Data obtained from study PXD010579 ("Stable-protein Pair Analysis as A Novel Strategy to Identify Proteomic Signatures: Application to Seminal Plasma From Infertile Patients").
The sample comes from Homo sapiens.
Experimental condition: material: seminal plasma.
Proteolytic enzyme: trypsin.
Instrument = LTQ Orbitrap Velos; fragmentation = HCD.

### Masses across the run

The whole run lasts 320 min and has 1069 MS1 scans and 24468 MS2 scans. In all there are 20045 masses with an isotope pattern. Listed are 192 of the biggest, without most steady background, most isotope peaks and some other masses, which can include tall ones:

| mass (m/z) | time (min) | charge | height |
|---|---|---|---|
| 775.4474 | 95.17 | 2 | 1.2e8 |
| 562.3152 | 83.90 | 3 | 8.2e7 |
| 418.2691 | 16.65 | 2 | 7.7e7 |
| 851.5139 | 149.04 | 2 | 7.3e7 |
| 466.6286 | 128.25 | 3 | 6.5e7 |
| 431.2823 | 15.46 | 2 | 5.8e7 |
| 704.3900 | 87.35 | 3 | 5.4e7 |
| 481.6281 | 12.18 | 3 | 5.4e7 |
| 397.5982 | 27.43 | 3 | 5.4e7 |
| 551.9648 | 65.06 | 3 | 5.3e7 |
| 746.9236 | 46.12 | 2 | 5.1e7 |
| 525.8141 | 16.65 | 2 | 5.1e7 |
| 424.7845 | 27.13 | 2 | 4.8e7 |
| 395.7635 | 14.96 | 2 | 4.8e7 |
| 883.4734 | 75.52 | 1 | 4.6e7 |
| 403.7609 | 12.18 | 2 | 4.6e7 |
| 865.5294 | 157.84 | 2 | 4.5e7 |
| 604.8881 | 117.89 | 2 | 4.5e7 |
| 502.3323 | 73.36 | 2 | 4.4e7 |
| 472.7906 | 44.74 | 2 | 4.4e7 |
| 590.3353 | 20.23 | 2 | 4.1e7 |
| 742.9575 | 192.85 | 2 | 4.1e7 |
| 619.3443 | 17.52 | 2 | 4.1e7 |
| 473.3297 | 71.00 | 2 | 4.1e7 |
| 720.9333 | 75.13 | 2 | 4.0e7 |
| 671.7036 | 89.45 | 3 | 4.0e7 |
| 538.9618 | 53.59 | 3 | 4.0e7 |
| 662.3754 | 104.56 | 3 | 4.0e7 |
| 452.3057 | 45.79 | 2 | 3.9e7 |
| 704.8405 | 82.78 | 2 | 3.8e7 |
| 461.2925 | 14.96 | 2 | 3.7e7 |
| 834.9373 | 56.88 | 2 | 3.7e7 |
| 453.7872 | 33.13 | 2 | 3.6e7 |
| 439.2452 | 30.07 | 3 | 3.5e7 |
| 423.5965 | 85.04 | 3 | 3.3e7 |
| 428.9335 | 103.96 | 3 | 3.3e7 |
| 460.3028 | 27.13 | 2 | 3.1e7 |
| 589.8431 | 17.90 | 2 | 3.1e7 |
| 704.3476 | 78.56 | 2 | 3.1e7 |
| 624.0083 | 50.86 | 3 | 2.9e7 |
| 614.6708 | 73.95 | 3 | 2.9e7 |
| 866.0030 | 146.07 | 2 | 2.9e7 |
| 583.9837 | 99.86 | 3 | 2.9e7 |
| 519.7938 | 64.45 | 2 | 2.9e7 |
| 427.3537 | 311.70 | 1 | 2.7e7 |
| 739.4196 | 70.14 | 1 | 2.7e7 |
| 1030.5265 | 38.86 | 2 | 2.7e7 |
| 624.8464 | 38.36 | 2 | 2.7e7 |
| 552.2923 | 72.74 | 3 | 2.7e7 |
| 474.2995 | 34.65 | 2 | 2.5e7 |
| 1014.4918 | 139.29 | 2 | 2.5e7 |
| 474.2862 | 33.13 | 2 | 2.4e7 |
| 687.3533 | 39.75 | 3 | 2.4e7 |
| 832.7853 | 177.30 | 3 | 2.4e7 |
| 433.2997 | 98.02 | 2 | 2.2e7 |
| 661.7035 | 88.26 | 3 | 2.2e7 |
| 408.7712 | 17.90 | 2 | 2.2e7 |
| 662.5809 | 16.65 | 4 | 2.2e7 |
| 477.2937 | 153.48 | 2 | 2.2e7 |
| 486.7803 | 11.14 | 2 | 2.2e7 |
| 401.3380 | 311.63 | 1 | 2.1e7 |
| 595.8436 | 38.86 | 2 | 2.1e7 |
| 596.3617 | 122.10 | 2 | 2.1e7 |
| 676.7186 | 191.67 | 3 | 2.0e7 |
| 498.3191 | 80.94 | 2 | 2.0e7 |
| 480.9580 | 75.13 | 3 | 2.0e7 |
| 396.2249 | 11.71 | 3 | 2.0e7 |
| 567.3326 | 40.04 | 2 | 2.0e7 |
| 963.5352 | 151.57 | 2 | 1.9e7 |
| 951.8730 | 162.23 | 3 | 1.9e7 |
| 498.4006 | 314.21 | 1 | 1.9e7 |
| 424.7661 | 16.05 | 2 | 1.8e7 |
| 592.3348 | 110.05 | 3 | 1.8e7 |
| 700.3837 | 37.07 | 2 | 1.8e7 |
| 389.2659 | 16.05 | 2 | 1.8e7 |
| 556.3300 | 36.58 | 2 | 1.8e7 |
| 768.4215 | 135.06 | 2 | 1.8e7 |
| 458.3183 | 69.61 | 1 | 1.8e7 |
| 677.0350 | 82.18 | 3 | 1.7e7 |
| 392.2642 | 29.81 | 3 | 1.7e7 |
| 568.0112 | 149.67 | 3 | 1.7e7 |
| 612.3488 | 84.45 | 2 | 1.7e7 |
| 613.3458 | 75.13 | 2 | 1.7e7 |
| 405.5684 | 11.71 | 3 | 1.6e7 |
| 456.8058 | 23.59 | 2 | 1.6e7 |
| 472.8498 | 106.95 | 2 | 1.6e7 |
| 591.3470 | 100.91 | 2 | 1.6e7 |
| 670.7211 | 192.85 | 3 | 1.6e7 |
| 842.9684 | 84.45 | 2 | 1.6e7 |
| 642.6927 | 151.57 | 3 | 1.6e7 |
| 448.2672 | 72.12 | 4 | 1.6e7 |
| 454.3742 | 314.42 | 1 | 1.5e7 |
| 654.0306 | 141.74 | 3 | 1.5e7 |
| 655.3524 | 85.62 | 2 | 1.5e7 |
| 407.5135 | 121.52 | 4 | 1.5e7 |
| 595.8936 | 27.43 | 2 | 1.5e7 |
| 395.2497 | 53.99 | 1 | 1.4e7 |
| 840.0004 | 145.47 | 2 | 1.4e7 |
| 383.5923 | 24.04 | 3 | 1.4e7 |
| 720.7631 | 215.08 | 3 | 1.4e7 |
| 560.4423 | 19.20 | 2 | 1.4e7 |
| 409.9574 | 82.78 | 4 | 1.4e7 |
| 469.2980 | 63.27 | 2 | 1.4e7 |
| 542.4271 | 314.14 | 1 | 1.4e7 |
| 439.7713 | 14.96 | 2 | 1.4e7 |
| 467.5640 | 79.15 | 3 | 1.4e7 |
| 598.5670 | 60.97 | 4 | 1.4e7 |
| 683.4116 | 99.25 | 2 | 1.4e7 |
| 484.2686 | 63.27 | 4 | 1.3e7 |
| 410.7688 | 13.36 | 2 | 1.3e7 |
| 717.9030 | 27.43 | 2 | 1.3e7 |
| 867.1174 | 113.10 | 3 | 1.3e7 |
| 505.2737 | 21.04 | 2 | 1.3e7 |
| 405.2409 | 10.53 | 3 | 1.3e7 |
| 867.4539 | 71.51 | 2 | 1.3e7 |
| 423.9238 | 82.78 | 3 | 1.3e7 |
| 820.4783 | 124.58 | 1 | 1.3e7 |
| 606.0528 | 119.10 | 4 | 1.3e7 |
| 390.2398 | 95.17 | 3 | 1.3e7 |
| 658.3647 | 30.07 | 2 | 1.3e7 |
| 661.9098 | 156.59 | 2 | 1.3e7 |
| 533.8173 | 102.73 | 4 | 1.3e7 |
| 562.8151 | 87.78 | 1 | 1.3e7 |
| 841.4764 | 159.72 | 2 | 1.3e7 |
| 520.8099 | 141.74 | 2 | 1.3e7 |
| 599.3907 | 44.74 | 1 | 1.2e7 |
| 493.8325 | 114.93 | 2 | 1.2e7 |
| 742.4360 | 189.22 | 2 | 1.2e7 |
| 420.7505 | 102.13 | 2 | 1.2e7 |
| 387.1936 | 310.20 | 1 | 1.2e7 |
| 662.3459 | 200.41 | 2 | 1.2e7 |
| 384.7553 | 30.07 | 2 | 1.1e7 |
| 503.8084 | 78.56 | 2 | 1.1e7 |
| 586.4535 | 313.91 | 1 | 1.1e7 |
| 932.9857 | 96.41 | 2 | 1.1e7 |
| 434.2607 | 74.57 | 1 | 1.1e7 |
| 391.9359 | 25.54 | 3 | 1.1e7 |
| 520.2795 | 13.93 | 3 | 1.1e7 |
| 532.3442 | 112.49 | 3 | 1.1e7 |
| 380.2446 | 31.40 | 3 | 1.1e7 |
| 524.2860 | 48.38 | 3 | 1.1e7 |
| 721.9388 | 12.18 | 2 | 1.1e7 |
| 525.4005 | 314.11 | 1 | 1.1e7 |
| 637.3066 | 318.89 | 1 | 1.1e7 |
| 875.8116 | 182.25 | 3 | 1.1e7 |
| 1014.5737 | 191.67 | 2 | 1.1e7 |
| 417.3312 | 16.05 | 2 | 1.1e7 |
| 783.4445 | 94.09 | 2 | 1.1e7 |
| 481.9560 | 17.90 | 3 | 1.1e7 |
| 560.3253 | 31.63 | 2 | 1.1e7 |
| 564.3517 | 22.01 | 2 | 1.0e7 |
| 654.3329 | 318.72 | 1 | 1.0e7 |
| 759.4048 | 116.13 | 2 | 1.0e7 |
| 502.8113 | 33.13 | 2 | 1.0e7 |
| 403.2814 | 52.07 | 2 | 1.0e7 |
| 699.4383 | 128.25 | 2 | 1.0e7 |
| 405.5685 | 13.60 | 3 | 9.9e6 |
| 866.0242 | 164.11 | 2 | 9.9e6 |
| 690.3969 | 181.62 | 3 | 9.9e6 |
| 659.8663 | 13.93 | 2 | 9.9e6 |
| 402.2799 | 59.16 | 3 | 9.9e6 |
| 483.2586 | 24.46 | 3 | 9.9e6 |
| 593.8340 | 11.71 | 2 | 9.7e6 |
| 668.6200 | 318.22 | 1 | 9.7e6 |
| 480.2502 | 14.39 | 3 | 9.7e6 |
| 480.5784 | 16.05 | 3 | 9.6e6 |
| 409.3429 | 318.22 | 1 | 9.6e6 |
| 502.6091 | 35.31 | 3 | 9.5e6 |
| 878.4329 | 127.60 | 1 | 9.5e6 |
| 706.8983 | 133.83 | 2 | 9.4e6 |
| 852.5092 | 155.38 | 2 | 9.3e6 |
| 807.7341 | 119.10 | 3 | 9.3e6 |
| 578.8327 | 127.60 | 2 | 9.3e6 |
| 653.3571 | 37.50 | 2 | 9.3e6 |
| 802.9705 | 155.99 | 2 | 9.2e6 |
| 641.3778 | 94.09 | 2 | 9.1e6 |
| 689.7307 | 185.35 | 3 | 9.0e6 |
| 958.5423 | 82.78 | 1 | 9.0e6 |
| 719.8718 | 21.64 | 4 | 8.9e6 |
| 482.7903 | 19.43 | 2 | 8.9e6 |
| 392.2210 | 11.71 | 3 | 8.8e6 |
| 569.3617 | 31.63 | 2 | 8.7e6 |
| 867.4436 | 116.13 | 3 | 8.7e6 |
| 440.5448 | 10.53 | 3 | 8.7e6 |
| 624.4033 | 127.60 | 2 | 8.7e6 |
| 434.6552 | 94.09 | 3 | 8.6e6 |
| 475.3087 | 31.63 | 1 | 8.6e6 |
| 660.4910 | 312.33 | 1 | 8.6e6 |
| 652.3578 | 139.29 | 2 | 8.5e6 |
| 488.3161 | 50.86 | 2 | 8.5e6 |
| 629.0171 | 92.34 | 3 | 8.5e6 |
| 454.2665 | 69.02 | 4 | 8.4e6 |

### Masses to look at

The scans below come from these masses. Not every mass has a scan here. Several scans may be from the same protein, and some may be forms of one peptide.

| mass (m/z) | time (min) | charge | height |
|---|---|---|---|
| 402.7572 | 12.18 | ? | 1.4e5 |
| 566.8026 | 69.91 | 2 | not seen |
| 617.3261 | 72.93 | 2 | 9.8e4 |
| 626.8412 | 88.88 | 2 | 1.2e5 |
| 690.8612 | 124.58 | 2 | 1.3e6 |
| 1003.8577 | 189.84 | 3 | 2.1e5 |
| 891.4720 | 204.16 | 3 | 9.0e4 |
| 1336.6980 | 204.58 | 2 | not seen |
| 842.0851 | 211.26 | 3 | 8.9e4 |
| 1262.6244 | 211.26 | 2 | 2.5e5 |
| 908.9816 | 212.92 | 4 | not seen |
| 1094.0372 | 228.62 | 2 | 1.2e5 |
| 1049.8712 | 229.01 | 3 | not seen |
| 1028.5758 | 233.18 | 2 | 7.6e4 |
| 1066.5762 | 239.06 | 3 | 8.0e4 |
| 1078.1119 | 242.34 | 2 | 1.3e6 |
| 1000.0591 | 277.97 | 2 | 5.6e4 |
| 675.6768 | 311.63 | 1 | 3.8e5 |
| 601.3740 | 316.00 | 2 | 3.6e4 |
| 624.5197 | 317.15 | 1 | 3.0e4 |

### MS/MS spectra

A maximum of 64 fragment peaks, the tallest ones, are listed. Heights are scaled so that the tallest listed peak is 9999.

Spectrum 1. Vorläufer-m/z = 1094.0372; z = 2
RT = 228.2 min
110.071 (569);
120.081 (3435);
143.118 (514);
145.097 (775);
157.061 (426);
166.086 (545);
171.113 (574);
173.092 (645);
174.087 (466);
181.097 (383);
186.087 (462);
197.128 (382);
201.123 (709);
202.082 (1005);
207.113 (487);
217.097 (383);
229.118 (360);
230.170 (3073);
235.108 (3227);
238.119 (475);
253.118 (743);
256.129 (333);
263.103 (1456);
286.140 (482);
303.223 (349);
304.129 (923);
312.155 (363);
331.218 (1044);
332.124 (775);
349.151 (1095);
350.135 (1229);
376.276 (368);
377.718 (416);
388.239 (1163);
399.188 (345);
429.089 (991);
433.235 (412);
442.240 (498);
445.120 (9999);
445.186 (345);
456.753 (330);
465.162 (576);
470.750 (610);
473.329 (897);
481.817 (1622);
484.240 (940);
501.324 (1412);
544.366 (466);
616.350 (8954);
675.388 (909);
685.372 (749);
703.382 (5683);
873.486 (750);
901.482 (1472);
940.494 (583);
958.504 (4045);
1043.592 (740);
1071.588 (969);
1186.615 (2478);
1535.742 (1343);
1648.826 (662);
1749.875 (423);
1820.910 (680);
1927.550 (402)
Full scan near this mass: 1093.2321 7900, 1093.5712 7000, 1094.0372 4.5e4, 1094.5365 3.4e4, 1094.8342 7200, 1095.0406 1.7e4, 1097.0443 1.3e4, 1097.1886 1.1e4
Identified fragments: 120.081: immonium F, 143.118: int. GL-CO, 145.097: int. TA-CO, 166.086: y1, 171.113: int. GL, 173.092: int. TA, 174.087: int. NS-CO, 186.087: int. AN, 201.123: int. LD-CO, 202.082: int. NS, 229.118: int. LD, 230.170: intact tag, 235.108: y2-H2O, 238.119: int. PTG-H2O, 253.118: y2, 256.129: int. PTG, 263.103: int. DF, 286.140: int. GLD, 303.223: a1, 331.218: b1, 349.151: y3-H2O, 350.135: y3-NH3, 388.239: b2, 465.162: int. DFSD, 473.329: a3, 484.240: int. PTGID, 501.324: b3, 616.350: b4, 675.388: a5, 685.372: b5-H2O, 703.382: b5, 873.486: a7, 901.482: b7, 940.494: b8-H2O, 958.504: b8, 1043.592: a9, 1071.588: b9, 1186.615: b10, 1535.742: b13, 1648.826: b14, 1749.875: b15, 1820.910: b16
Ranked matches:
1) (tmt)-TGLDSPTGIDFSDITANSF (confidence 0.99)
From: Fibronectin (FN1, P02751)

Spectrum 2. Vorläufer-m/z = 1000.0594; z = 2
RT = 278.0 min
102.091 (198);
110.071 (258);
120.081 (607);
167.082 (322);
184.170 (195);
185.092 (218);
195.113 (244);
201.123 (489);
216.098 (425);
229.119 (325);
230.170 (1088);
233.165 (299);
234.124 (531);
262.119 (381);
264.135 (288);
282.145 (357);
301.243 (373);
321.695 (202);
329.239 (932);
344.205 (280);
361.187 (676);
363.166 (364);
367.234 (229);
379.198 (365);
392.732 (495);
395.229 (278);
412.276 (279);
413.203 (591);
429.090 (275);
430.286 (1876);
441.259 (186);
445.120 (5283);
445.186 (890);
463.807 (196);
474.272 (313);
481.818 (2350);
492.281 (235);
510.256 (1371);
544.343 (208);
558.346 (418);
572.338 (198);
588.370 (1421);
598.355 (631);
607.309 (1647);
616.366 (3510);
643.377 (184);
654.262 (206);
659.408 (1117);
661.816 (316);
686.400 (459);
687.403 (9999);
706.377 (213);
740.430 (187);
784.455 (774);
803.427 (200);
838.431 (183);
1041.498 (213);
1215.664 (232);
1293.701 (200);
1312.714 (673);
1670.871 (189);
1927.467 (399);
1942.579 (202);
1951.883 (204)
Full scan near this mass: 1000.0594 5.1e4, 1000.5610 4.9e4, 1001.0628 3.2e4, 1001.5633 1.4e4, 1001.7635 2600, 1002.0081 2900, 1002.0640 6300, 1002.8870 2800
Identified fragments: 120.081: immonium F, 167.082: int. PS-H2O, 185.092: int. PS, 195.113: int. PP, 201.123: int. SI, 216.098: int. TN, 229.119: int. ID, 230.170: intact tag, 234.124: int. NF-CO, 262.119: int. NF, 264.135: int. PPS-H2O, 282.145: int. PPS, 301.243: a1, 329.239: b1, 363.166: int. TNF, 379.198: int. PPPS, 395.229: int. PPSI, 412.276: b2-H2O, 413.203: int. PSID, 430.286: b2, 474.272: y4-H2O, 492.281: y4, 510.256: int. PPSID, 588.370: a3, 598.355: b3-H2O, 607.309: int. PPPSID, 616.366: b3, 659.408: a4, 687.403: b4, 784.455: b5, 803.427: y7-H2O, 1215.664: y11, 1293.701: b10, 1312.714: y12, 1670.871: y15
Ranked matches:
1) (tmt)-VTWAPPPSIDLTNFLV (confidence 0.90)
From: Fibronectin (FN1, P02751)

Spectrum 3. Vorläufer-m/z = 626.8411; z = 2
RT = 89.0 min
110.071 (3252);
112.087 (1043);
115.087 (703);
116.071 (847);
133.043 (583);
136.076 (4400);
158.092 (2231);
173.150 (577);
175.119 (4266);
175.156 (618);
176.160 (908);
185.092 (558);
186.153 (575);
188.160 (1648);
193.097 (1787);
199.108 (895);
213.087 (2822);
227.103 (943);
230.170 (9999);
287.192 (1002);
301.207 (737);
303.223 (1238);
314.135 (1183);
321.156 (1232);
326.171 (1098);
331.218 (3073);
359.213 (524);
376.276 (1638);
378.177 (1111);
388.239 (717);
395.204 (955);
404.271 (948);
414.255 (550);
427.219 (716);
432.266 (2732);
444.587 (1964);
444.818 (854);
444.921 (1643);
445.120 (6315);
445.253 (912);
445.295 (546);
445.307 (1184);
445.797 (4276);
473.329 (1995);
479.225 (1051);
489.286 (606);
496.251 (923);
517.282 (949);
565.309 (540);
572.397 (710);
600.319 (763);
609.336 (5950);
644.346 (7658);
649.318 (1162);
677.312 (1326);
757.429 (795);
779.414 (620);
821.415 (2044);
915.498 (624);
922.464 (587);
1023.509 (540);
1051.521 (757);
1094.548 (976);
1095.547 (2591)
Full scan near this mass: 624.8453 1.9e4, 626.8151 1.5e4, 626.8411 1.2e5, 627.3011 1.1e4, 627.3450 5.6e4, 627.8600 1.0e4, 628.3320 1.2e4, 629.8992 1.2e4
Identified fragments: 112.087: immonium R-NH3, 136.076: immonium Y, 158.092: y1-NH3, 175.119: y1, 230.170: intact tag, 303.223: a1, 314.135: int. TPD, 321.156: y2-NH3, 326.171: int. PDI, 331.218: b1, 378.177: y3-NH3, 395.204: y3, 404.271: a2, 414.255: b2-H2O, 427.219: int. TPDI, 432.266: b2, 479.225: y4-NH3, 496.251: y4, 609.336: y5, 644.346: b4, 757.429: b5, 821.415: y7, 915.498: b7, 922.464: y8
Ranked matches:
1) (tmt)-TTPDITGYR (confidence 0.99)
From: Fibronectin (FN1, P02751)

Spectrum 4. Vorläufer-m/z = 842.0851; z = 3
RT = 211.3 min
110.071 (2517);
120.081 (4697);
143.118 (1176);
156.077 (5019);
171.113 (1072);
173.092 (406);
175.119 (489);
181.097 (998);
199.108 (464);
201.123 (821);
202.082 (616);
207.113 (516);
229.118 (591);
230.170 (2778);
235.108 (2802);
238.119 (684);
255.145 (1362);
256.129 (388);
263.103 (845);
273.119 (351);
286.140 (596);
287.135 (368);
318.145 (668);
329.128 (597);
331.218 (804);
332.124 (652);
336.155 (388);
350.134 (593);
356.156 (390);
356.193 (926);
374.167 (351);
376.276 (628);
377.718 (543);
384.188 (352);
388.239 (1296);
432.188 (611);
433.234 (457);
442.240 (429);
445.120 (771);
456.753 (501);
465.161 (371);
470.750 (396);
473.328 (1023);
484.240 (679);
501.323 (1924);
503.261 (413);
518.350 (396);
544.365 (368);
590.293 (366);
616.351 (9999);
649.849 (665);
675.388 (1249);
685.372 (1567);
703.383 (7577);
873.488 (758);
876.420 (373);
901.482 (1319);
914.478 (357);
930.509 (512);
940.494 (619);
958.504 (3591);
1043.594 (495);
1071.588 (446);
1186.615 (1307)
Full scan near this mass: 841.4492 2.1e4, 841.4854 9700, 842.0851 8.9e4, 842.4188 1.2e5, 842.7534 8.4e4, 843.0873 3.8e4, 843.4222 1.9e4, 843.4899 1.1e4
Compared with scan 1, the neutral mass is about 337.17 Da heavier. Recurring here: that scan's b2, b3, b4, b5, b7, b8, b9 and b10. Moved by the same mass: that scan's y1 to 503.261 (y4 here), y2 to 590.293 (y5 here).
Identified fragments: 110.071: immonium H, 120.081: immonium F, 143.118: int. GL-CO, 156.077: y1, 171.113: int. GL, 173.092: int. TA, 181.097: int. PT-H2O, 199.108: int. PT, 201.123: int. TV, 202.082: int. NS, 207.113: int. FS-CO, 229.118: int. LD, 230.170: intact tag, 235.108: int. FS, 238.119: int. PTG-H2O, 255.145: y2, 256.129: int. PTG, 263.103: int. DF, 273.119: int. ANS, 286.140: int. GLD, 287.135: int. TAN, 318.145: int. SFT-H2O, 331.218: b1, 332.124: int. DFS-H2O, 336.155: int. SFT, 350.134: int. DFS, 356.193: y3, 374.167: int. TANS, 388.239: b2, 465.161: int. DFSD, 473.328: a3, 484.240: int. PTGID, 501.323: b3, 503.261: y4, 590.293: y5, 616.351: b4, 675.388: a5, 685.372: b5-H2O, 703.383: b5, 873.488: a7, 876.420: y8, 901.482: b7, 930.509: a8, 940.494: b8-H2O, 958.504: b8, 1043.594: a9, 1071.588: b9, 1186.615: b10
Ranked matches:
1) (tmt)-TGLDSPTGIDFSDITANSFTVH (confidence 0.99)
From: Fibronectin (FN1, P02751)

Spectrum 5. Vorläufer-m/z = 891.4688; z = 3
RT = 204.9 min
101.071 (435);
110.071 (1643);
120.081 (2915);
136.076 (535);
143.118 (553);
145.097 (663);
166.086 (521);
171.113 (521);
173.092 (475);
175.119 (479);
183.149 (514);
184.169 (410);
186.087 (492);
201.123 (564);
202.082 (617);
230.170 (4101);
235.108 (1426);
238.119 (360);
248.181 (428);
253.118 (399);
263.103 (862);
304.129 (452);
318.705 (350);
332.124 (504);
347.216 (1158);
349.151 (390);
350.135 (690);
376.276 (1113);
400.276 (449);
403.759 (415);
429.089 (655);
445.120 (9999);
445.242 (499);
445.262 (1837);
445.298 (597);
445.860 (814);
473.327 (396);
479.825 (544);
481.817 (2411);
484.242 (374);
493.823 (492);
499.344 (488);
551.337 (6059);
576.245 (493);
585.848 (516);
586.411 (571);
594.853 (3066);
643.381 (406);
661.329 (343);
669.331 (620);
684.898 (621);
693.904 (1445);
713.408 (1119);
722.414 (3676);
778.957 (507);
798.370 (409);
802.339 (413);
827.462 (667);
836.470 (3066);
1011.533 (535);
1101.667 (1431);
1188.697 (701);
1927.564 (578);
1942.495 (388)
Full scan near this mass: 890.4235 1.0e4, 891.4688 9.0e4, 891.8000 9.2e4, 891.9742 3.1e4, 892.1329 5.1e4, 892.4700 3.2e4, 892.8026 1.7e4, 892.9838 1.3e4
Compared with scan 1, this peptide measures about 485.32 Da heavier. Shared peaks include that scan's y1 and y2. Shifted by that mass: scan 1's b4 to 1101.667 (b6 here), b5 to 1188.697 (b7 here).
Identified fragments: 101.071: immonium Q, 120.081: immonium F, 143.118: int. GL-CO, 145.097: int. TA-CO, 166.086: y1, 171.113: int. GL, 173.092: int. TA, 186.087: int. AN, 202.082: int. NS, 230.170: intact tag, 235.108: y2-H2O, 253.118: y2, 263.103: int. DF, 349.151: y3-H2O, 350.135: y3-NH3, 484.242: int. PTGID, 493.823: b5++, 551.337: b6++, 585.848: b7-H2O++, 594.853: b7++, 643.381: b8++, 684.898: b9-H2O++, 693.904: b9++, 713.408: b10-H2O++, 722.414: b10++, 778.957: b11++, 827.462: b12-H2O++, 836.470: b12++, 1101.667: b6, 1188.697: b7
Ranked matches:
1) (tmt)-QK(tmt)TGLDSPTGIDFSDITANSF (confidence 0.99)
From: Fibronectin (FN1, P02751)

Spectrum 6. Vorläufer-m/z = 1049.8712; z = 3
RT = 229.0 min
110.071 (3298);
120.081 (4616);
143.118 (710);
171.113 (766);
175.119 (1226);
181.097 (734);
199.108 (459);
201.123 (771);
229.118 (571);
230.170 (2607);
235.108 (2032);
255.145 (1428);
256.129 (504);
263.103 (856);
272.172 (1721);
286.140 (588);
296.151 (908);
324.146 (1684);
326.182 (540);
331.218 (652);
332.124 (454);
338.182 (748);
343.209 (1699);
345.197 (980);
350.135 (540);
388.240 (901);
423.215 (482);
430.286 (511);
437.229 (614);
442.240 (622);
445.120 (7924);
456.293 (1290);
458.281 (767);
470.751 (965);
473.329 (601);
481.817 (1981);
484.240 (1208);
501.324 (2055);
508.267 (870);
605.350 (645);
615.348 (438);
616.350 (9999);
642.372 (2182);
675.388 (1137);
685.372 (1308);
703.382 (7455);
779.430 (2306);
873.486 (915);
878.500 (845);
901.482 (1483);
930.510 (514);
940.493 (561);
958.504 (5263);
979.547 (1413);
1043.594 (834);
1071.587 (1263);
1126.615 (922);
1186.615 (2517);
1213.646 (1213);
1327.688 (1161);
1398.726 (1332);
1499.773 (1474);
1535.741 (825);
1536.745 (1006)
Compared with scan 4, this peptide measures about 623.36 Da heavier. The peaks in common include scan 4's b2, b3, b4, b5, b7, b8, b9 and b10. Shifted by that mass: scan 4's y1 to 779.430 (y6 here), y2 to 878.500 (y7 here), y3 to 979.547 (y8 here), y4 to 1126.615 (y9 here), y5 to 1213.646 (y10 here).
Identified fragments: 110.071: immonium H, 120.081: immonium F, 143.118: int. GL-CO, 171.113: int. GL, 175.119: y1, 181.097: int. PT-H2O, 199.108: int. PT, 201.123: int. TV, 229.118: int. LD, 230.170: intact tag, 235.108: int. FS, 255.145: y2-NH3, 256.129: int. PTG, 263.103: int. DF, 272.172: y2, 286.140: int. GLD, 296.151: int. HW-CO, 324.146: int. HW, 326.182: y3-NH3, 331.218: b1, 332.124: int. DFS-H2O, 338.182: int. TVH, 343.209: y3, 350.135: int. DFS, 388.240: b2, 423.215: int. VHW, 437.229: int. HWI, 456.293: y4, 473.329: a3, 484.240: int. PTGID, 501.324: b3, 508.267: int. HWIA, 616.350: b4, 642.372: y5, 675.388: a5, 685.372: b5-H2O, 703.382: b5, 779.430: y6, 873.486: a7, 878.500: y7, 901.482: b7, 930.510: a8, 940.493: b8-H2O, 958.504: b8, 979.547: y8, 1043.594: a9, 1071.587: b9, 1126.615: y9, 1186.615: b10, 1213.646: y10, 1327.688: y11, 1398.726: y12, 1499.773: y13, 1535.741: b13, 1536.745: b13 M+1
Ranked matches:
1) (tmt)-TGLDSPTGIDFSDITANSFTVHWIAPR (confidence 0.99)
From: Fibronectin (FN1, P02751)

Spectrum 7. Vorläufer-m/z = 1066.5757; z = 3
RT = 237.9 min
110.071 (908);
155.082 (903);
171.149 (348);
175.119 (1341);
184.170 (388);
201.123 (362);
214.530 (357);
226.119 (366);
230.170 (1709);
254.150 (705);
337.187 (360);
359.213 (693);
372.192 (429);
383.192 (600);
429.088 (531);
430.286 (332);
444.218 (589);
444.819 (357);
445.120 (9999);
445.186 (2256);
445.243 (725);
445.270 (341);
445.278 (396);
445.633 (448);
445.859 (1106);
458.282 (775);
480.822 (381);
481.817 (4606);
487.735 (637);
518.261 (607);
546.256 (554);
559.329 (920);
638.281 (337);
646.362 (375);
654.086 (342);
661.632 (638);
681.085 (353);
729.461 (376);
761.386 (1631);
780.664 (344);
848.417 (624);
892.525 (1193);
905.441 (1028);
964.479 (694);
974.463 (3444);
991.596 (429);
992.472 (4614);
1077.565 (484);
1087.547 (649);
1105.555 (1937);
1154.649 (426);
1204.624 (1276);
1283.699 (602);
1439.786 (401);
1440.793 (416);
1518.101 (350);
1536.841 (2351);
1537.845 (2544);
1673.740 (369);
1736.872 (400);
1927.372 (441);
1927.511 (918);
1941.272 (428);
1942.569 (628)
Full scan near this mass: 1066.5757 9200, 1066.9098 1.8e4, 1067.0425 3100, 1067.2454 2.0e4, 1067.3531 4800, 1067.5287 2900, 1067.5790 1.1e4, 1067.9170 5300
Identified fragments: 175.119: y1, 230.170: intact tag, 254.150: int. PGV, 359.213: b1, 383.192: int. PGVE, 430.286: a2, 458.282: b2, 546.256: int. PGVEY, 559.329: b3, 646.362: b4, 729.461: y6, 761.386: b5, 848.417: b6, 892.525: y7, 905.441: b7, 964.479: a8, 974.463: b8-H2O, 991.596: y8, 992.472: b8, 1077.565: a9, 1087.547: b9-H2O, 1105.555: b9, 1154.649: y9, 1204.624: b10, 1283.699: y10, 1439.786: y12, 1440.793: y12 M+1, 1536.841: y13, 1537.845: y13 M+1
Ranked matches:
1) (tmt)-EVTSDSGSIVVSGLTPGVEYVYTIQVLR (confidence 0.99)
From: Fibronectin (FN1, P02751)

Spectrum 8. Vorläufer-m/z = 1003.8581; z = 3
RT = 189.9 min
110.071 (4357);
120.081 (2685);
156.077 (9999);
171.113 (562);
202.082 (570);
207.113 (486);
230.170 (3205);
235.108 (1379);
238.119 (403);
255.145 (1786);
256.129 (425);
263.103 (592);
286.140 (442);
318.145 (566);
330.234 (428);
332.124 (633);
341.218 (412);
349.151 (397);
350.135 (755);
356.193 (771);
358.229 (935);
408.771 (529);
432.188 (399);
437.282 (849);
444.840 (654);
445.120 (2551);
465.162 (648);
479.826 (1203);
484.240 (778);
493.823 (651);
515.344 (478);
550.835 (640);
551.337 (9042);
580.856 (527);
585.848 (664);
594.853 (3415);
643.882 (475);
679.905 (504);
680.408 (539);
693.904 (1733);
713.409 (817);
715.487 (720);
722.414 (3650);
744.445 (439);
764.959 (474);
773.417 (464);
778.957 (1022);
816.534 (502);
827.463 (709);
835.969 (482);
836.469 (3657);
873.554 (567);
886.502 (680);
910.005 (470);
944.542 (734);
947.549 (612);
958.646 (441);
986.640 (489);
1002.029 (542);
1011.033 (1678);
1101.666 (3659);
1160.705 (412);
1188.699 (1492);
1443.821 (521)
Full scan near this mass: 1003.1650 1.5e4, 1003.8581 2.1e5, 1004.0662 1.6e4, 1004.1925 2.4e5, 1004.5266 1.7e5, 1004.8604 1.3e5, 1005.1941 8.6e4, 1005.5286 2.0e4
Relative to scan 5, this peptide measures about 337.17 Da heavier. The peaks in common include that scan's b6, b6++, b7, b7++, b9++, b10++, b11++ and b12++.
Identified fragments: 110.071: immonium H, 120.081: immonium F, 156.077: y1, 171.113: int. GL, 202.082: int. NS, 207.113: int. FS-CO, 230.170: intact tag, 235.108: int. FS, 238.119: int. PTG-H2O, 255.145: y2, 256.129: int. PTG, 263.103: int. DF, 286.140: int. GLD, 330.234: a1, 332.124: int. DFS-H2O, 349.151: int. NSF, 350.135: int. DFS, 356.193: y3, 358.229: b1, 408.771: b3++, 437.282: b4++, 465.162: int. DFSD, 484.240: int. PTGID, 493.823: b5++, 551.337: b6++, 585.848: b7-H2O++, 594.853: b7++, 693.904: b9++, 713.409: b10-H2O++, 715.487: b2, 722.414: b10++, 778.957: b11++, 816.534: b3, 827.463: b12-H2O++, 836.469: b12++, 873.554: b4, 910.005: b13++, 958.646: a5, 986.640: b5, 1002.029: b15-H2O++, 1011.033: b15++, 1101.666: b6, 1160.705: a7, 1188.699: b7, 1443.821: b10
Ranked matches:
1) (tmt)-QK(tmt)TGLDSPTGIDFSDITANSFTVH (confidence 0.99)
From: Fibronectin (FN1, P02751)

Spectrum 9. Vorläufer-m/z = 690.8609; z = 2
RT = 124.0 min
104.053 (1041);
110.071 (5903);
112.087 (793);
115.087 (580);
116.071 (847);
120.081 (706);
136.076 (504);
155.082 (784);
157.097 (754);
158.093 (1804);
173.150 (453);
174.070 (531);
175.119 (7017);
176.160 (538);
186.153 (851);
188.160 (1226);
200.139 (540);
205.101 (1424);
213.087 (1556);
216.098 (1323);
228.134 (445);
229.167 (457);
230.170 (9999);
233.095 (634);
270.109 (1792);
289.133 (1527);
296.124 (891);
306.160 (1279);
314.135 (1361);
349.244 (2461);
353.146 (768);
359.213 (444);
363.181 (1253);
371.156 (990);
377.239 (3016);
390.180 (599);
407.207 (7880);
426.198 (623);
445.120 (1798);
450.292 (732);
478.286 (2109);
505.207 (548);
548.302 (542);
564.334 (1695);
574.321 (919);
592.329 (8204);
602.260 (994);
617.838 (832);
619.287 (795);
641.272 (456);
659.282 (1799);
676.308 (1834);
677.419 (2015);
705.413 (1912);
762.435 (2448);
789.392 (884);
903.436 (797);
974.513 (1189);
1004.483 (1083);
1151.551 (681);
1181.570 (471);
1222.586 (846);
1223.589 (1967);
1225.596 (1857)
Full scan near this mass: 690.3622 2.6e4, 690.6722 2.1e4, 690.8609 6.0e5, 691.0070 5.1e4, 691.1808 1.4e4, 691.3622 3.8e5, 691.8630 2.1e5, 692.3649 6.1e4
Identified fragments: 104.053: immonium M, 112.087: immonium R-NH3, 120.081: immonium F, 155.082: int. GP, 158.093: y1-NH3, 175.119: y1, 200.139: int. NI-CO, 205.101: int. TM-CO, 213.087: int. PD, 216.098: int. TN, 228.134: int. NI, 230.170: intact tag, 233.095: int. TM, 270.109: int. GPD, 289.133: y2-NH3, 296.124: int. PDT-H2O, 306.160: y2, 314.135: int. PDT, 349.244: a1, 371.156: int. GPDT, 377.239: b1, 390.180: y3-NH3, 407.207: y3, 450.292: a2, 478.286: b2, 505.207: y4-NH3, 564.334: a3, 574.321: b3-H2O, 592.329: b3, 602.260: y5-NH3, 619.287: y5, 659.282: y6-NH3, 676.308: y6, 677.419: a4, 705.413: b4, 762.435: b5, 789.392: y7, 903.436: y8, 974.513: b7, 1004.483: y9
Ranked matches:
1) (tmt)-FTNIGPDTMR (confidence 0.99)
From: Fibronectin (FN1, P02751)

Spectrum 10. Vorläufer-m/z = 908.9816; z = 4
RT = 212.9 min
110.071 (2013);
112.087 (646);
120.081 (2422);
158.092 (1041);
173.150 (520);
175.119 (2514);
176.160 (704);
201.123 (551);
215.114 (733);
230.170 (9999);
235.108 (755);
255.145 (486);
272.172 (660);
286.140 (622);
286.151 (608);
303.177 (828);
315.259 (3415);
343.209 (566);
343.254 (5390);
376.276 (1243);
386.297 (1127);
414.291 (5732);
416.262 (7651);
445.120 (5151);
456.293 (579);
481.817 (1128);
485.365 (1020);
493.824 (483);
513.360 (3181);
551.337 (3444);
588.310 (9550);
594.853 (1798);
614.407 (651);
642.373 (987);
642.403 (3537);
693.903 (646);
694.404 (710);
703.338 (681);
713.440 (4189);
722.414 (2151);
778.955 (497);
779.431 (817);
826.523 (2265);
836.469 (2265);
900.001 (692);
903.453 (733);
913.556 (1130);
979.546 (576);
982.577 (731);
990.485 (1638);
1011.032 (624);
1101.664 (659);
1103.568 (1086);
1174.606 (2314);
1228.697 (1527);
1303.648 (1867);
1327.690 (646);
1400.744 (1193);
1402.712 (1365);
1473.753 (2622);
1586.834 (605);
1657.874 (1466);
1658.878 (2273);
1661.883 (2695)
Against scan 6, this peptide measures about 485.31 Da heavier. Recurring here: scan 6's y1, y2, y3, y4, y5, y6, y8 and y11. Shifted by that mass: scan 6's b4 to 1101.664 (b6 here).
Identified fragments: 110.071: immonium H, 112.087: immonium R-NH3, 120.081: immonium F, 158.092: y1-NH3, 175.119: y1, 230.170: intact tag, 255.145: y2-NH3, 272.172: y2, 286.140: int. GLD, 343.209: y3, 456.293: y4, 493.824: b5++, 551.337: b6++, 594.853: b7++, 642.373: y5, 693.903: b9++, 694.404: b9++ M+1, 722.414: b10++, 778.955: b11++, 779.431: y6, 836.469: b12++, 979.546: y8, 1011.032: b15++, 1101.664: b6, 1327.690: y11
Ranked matches:
1) (tmt)-QK(tmt)TGLDSPTGIDFSDITANSFTVHWIAPR (confidence 0.99)
From: Fibronectin (FN1, P02751)

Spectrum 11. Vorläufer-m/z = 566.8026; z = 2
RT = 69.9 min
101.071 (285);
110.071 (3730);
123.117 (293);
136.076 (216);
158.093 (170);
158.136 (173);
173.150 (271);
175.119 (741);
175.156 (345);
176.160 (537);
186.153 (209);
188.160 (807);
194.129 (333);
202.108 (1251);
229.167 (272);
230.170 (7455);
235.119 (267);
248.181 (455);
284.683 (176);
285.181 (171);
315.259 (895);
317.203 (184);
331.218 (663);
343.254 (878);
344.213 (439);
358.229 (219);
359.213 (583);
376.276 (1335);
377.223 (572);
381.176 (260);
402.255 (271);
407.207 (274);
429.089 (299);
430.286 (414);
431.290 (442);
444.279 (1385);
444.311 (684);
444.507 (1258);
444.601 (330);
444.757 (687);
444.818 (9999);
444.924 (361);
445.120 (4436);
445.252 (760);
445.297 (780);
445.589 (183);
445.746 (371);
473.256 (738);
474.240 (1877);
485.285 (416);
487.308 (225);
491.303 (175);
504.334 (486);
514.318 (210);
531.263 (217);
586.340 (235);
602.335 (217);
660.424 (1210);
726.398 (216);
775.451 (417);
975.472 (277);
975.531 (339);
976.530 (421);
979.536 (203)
Identified fragments: 158.093: y1-NH3, 175.119: y1, 230.170: intact tag, 344.213: b1, 407.207: y3, 514.318: b3, 726.398: b5
Ranked matches:
1) (tmt)-NIGPDTMR (confidence 0.25)
From: Fibronectin (FN1, P02751), if the peptide is right

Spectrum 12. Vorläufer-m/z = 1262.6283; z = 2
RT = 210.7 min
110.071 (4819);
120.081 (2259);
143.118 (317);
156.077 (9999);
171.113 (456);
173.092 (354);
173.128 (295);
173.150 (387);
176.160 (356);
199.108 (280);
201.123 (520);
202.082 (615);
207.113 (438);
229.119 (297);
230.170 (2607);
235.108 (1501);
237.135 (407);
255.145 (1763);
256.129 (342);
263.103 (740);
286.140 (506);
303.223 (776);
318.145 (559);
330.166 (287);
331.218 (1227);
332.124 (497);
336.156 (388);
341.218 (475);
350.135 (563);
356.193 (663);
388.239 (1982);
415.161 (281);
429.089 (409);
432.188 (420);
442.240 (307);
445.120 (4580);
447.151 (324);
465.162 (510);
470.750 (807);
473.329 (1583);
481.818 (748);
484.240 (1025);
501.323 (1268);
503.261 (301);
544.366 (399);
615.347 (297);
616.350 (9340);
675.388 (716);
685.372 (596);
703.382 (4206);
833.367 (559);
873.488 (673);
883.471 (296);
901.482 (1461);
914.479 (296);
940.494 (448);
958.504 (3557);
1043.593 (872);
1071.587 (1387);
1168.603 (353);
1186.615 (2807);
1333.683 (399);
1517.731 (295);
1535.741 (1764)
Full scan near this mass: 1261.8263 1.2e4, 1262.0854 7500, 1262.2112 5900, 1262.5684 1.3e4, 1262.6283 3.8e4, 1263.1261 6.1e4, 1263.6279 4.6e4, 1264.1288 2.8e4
Same neutral mass as scan 4, at another charge. The peaks in common include scan 4's b7, b8, b9, b10, y1, y2, y3 and y4.
Identified fragments: 110.071: immonium H, 120.081: immonium F, 143.118: int. GL-CO, 156.077: y1, 171.113: int. GL, 173.092: int. TA, 173.128: int. TV-CO, 199.108: int. PT, 201.123: int. TV, 202.082: int. NS, 207.113: int. FS-CO, 229.119: int. LD, 230.170: intact tag, 235.108: int. FS, 237.135: y2-H2O, 255.145: y2, 256.129: int. PTG, 263.103: int. DF, 286.140: int. GLD, 303.223: a1, 318.145: int. SFT-H2O, 330.166: int. DIT, 331.218: b1, 332.124: int. DFS-H2O, 336.156: int. SFT, 350.135: int. DFS, 356.193: y3, 388.239: b2, 465.162: int. DFSD, 473.329: a3, 484.240: int. PTGID, 501.323: b3, 503.261: y4, 616.350: b4, 675.388: a5, 685.372: b5-H2O, 703.382: b5, 873.488: a7, 883.471: b7-H2O, 901.482: b7, 940.494: b8-H2O, 958.504: b8, 1043.593: a9, 1071.587: b9, 1168.603: b10-H2O, 1186.615: b10, 1333.683: b11, 1517.731: b13-H2O, 1535.741: b13
Ranked matches:
1) (tmt)-TGLDSPTGIDFSDITANSFTVH (confidence 0.99)
From: Fibronectin (FN1, P02751)

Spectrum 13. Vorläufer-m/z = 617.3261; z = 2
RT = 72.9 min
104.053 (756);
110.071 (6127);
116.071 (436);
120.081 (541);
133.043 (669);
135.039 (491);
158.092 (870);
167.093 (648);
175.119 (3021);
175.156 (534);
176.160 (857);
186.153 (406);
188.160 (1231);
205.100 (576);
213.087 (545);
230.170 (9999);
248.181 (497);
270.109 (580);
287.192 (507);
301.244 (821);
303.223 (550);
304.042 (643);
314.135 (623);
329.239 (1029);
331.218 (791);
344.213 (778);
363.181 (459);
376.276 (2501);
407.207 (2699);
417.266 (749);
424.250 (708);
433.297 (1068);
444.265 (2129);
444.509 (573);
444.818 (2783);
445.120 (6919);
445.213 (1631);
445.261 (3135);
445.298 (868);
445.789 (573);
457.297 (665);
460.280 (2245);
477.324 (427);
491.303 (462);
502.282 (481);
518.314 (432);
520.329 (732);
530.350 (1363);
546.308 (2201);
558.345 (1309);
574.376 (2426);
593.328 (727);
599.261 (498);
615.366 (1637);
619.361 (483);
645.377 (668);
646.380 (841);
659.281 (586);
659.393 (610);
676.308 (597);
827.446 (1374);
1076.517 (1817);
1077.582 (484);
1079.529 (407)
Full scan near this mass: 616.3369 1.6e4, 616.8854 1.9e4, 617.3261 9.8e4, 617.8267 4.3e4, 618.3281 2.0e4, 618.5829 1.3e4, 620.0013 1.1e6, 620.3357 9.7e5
Against scan 9, this peptide measures about 147.07 Da lighter. Recurring here: scan 9's y1, y3 and y6. Shifted by that mass: that scan's b2 to 331.218 (b1 here), b3 to 445.261 (b2 here), b4 to 558.345 (b3 here), b5 to 615.366 (b4 here), b7 to 827.446 (b6 here).
Identified fragments: 104.053: immonium M, 158.092: y1-NH3, 175.119: y1, 230.170: intact tag, 270.109: int. GPD, 303.223: a1, 314.135: int. PDT, 331.218: b1, 407.207: y3, 417.266: a2, 445.261: b2, 530.350: a3, 558.345: b3, 615.366: b4, 659.281: y6-NH3, 676.308: y6, 827.446: b6
Ranked matches:
1) (tmt)-TNIGPDTMR (confidence 0.99)
From: Fibronectin (FN1, P02751)

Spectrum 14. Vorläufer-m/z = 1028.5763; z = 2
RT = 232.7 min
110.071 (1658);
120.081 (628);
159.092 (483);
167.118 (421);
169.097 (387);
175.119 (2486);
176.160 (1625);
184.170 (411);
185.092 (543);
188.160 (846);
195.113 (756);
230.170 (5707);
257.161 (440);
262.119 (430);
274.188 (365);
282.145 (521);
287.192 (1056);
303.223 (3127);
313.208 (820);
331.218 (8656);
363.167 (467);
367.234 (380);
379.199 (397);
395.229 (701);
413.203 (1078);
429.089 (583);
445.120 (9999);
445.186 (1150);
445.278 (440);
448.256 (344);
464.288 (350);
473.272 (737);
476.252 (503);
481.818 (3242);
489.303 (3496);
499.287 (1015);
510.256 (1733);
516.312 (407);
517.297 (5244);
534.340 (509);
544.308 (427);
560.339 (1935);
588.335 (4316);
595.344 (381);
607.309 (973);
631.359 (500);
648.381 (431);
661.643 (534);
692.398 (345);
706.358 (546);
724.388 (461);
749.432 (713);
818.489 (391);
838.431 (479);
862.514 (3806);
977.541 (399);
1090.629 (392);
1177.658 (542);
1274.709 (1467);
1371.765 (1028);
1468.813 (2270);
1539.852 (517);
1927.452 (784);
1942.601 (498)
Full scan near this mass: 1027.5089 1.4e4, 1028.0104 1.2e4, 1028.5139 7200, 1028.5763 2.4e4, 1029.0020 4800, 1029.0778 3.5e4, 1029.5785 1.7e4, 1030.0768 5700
Identified fragments: 120.081: immonium F, 159.092: immonium W, 167.118: int. PP-CO, 169.097: int. AP, 175.119: y1, 185.092: int. PS, 195.113: int. PP, 230.170: intact tag, 257.161: y2-NH3, 262.119: int. NF, 274.188: y2, 282.145: int. PPS, 303.223: a1, 331.218: b1, 363.167: int. TNF, 379.199: int. PPPS, 395.229: int. PPSI, 413.203: int. PSID, 476.252: int. LTNF, 489.303: a2, 499.287: b2-H2O, 510.256: int. PPSID, 517.297: b2, 534.340: y4, 560.339: a3, 588.335: b3, 607.309: int. PPPSID, 631.359: y5-NH3, 648.381: y5, 749.432: y6, 862.514: y7, 977.541: y8, 1090.629: y9, 1177.658: y10, 1274.709: y11, 1371.765: y12, 1468.813: y13, 1539.852: y14
Ranked matches:
1) (tmt)-TWAPPPSIDLTNFLVR (confidence 0.99)
From: Fibronectin (FN1, P02751)

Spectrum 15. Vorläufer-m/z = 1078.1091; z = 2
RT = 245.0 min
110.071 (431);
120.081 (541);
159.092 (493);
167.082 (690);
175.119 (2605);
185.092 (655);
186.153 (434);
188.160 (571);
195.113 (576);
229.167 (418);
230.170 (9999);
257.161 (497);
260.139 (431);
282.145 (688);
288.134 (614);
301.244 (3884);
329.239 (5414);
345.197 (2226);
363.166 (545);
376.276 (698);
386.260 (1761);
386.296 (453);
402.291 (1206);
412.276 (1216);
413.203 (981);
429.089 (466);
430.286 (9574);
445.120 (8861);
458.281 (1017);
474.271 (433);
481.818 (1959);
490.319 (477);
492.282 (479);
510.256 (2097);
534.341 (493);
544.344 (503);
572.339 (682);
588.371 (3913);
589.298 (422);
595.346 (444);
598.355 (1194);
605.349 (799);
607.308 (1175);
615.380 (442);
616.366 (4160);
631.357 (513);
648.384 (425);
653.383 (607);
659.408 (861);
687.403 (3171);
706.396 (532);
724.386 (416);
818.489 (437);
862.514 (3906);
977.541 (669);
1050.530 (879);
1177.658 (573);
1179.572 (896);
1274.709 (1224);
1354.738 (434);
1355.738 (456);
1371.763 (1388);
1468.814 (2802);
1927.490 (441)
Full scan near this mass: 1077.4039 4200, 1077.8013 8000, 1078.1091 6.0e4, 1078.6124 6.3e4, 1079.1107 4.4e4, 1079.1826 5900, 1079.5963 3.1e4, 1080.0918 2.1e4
Relative to scan 14, the neutral mass is about 99.07 Da heavier. Recurring here: that scan's y4, y5, y7, y8, y10, y11, y12 and y13. Shifted by that mass: scan 14's b1 to 430.286 (b2 here), b2 to 616.366 (b3 here), b3 to 687.403 (b4 here).
Identified fragments: 120.081: immonium F, 159.092: immonium W, 167.082: int. PS-H2O, 175.119: y1, 185.092: int. PS, 195.113: int. PP, 230.170: intact tag, 257.161: y2-NH3, 260.139: int. TW-CO, 282.145: int. PPS, 288.134: int. TW, 301.244: a1, 329.239: b1, 363.166: int. TNF, 402.291: a2, 412.276: b2-H2O, 413.203: int. PSID, 430.286: b2, 474.271: int. NFLV, 492.282: int. PPPSI, 510.256: int. PPSID, 534.341: y4, 588.371: a3, 598.355: b3-H2O, 607.308: int. PPPSID, 616.366: b3, 631.357: y5-NH3, 648.384: y5, 659.408: a4, 687.403: b4, 862.514: y7, 977.541: y8, 1177.658: y10, 1274.709: y11, 1354.738: y12-NH3, 1355.738: y12-NH3 M+1, 1371.763: y12, 1468.814: y13
Ranked matches:
1) (tmt)-VTWAPPPSIDLTNFLVR (confidence 0.99)
From: Fibronectin (FN1, P02751)

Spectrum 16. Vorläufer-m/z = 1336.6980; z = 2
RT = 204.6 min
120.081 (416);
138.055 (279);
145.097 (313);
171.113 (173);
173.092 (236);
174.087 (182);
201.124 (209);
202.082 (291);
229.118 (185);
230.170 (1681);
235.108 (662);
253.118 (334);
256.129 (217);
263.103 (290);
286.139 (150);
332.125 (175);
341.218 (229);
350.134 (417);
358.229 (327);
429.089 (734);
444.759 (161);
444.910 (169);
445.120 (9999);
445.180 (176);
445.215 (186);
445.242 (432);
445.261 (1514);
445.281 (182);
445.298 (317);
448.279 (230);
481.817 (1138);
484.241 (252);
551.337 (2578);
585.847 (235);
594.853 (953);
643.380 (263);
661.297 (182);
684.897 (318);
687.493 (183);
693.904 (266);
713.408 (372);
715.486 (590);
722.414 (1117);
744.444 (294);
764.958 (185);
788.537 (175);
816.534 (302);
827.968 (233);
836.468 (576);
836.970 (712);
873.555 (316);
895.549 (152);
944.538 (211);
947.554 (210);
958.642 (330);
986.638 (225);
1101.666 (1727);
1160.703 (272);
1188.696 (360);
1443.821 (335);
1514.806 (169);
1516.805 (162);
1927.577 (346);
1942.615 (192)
Same neutral mass as scan 5, in a different charge state and at about the same time. Recurring here: that scan's b6, b7, b10++, b12++ and y2.
Identified fragments: 120.081: immonium F, 230.170: intact tag, 235.108: y2-H2O, 253.118: y2, 256.129: int. PTG, 286.139: int. GLD, 350.134: y3-NH3, 358.229: b1, 484.241: int. PTGID, 687.493: a2, 713.408: b10-H2O++, 715.486: b2, 722.414: b10++, 788.537: a3, 816.534: b3, 836.468: b12++, 836.970: b12++ M+1, 873.555: b4, 958.642: a5, 986.638: b5, 1101.666: b6, 1160.703: a7, 1188.696: b7, 1443.821: b10
Ranked matches:
1) (tmt)-QK(tmt)TGLDSPTGIDFSDITANSF (confidence 0.99)
From: Fibronectin (FN1, P02751)

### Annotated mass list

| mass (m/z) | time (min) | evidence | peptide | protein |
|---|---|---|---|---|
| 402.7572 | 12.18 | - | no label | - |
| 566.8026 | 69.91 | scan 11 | (tmt)-NIGPDTMR (only a guess) | FN1, if the peptide is right |
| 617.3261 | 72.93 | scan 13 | (tmt)-TNIGPDTMR | FN1 |
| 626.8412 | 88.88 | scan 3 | (tmt)-TTPDITGYR | FN1 |
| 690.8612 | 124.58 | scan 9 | (tmt)-FTNIGPDTMR | FN1 |
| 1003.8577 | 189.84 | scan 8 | (tmt)-QK(tmt)TGLDSPTGIDFSDITANSFTVH | FN1 |
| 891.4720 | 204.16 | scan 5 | (tmt)-QK(tmt)TGLDSPTGIDFSDITANSF | FN1 |
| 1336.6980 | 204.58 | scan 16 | (tmt)-QK(tmt)TGLDSPTGIDFSDITANSF | FN1 |
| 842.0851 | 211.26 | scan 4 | (tmt)-TGLDSPTGIDFSDITANSFTVH | FN1 |
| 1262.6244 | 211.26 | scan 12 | (tmt)-TGLDSPTGIDFSDITANSFTVH | FN1 |
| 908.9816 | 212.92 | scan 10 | (tmt)-QK(tmt)TGLDSPTGIDFSDITANSFTVHWIAPR | FN1 |
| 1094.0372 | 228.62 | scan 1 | (tmt)-TGLDSPTGIDFSDITANSF | FN1 |
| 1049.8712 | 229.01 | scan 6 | (tmt)-TGLDSPTGIDFSDITANSFTVHWIAPR | FN1 |
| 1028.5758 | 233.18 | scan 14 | (tmt)-TWAPPPSIDLTNFLVR | FN1 |
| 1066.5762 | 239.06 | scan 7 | (tmt)-EVTSDSGSIVVSGLTPGVEYVYTIQVLR | FN1 |
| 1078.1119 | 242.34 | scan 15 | (tmt)-VTWAPPPSIDLTNFLVR | FN1 |
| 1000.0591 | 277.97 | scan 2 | (tmt)-VTWAPPPSIDLTNFLV | FN1 |
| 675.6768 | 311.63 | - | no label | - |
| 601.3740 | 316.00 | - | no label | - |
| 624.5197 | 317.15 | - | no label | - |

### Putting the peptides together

- Scans 1, 2, 3, 4, 5, 6, 7, 8, 9, 10, 12, 13, 14, 15 and 16: 13 peptides of Fibronectin (FN1, P02751). These scans cover residues 1130-1157, 1199-1207, 1366-1392 and 1445-1473 of its 2477 residues. Scan 11 may belong here too.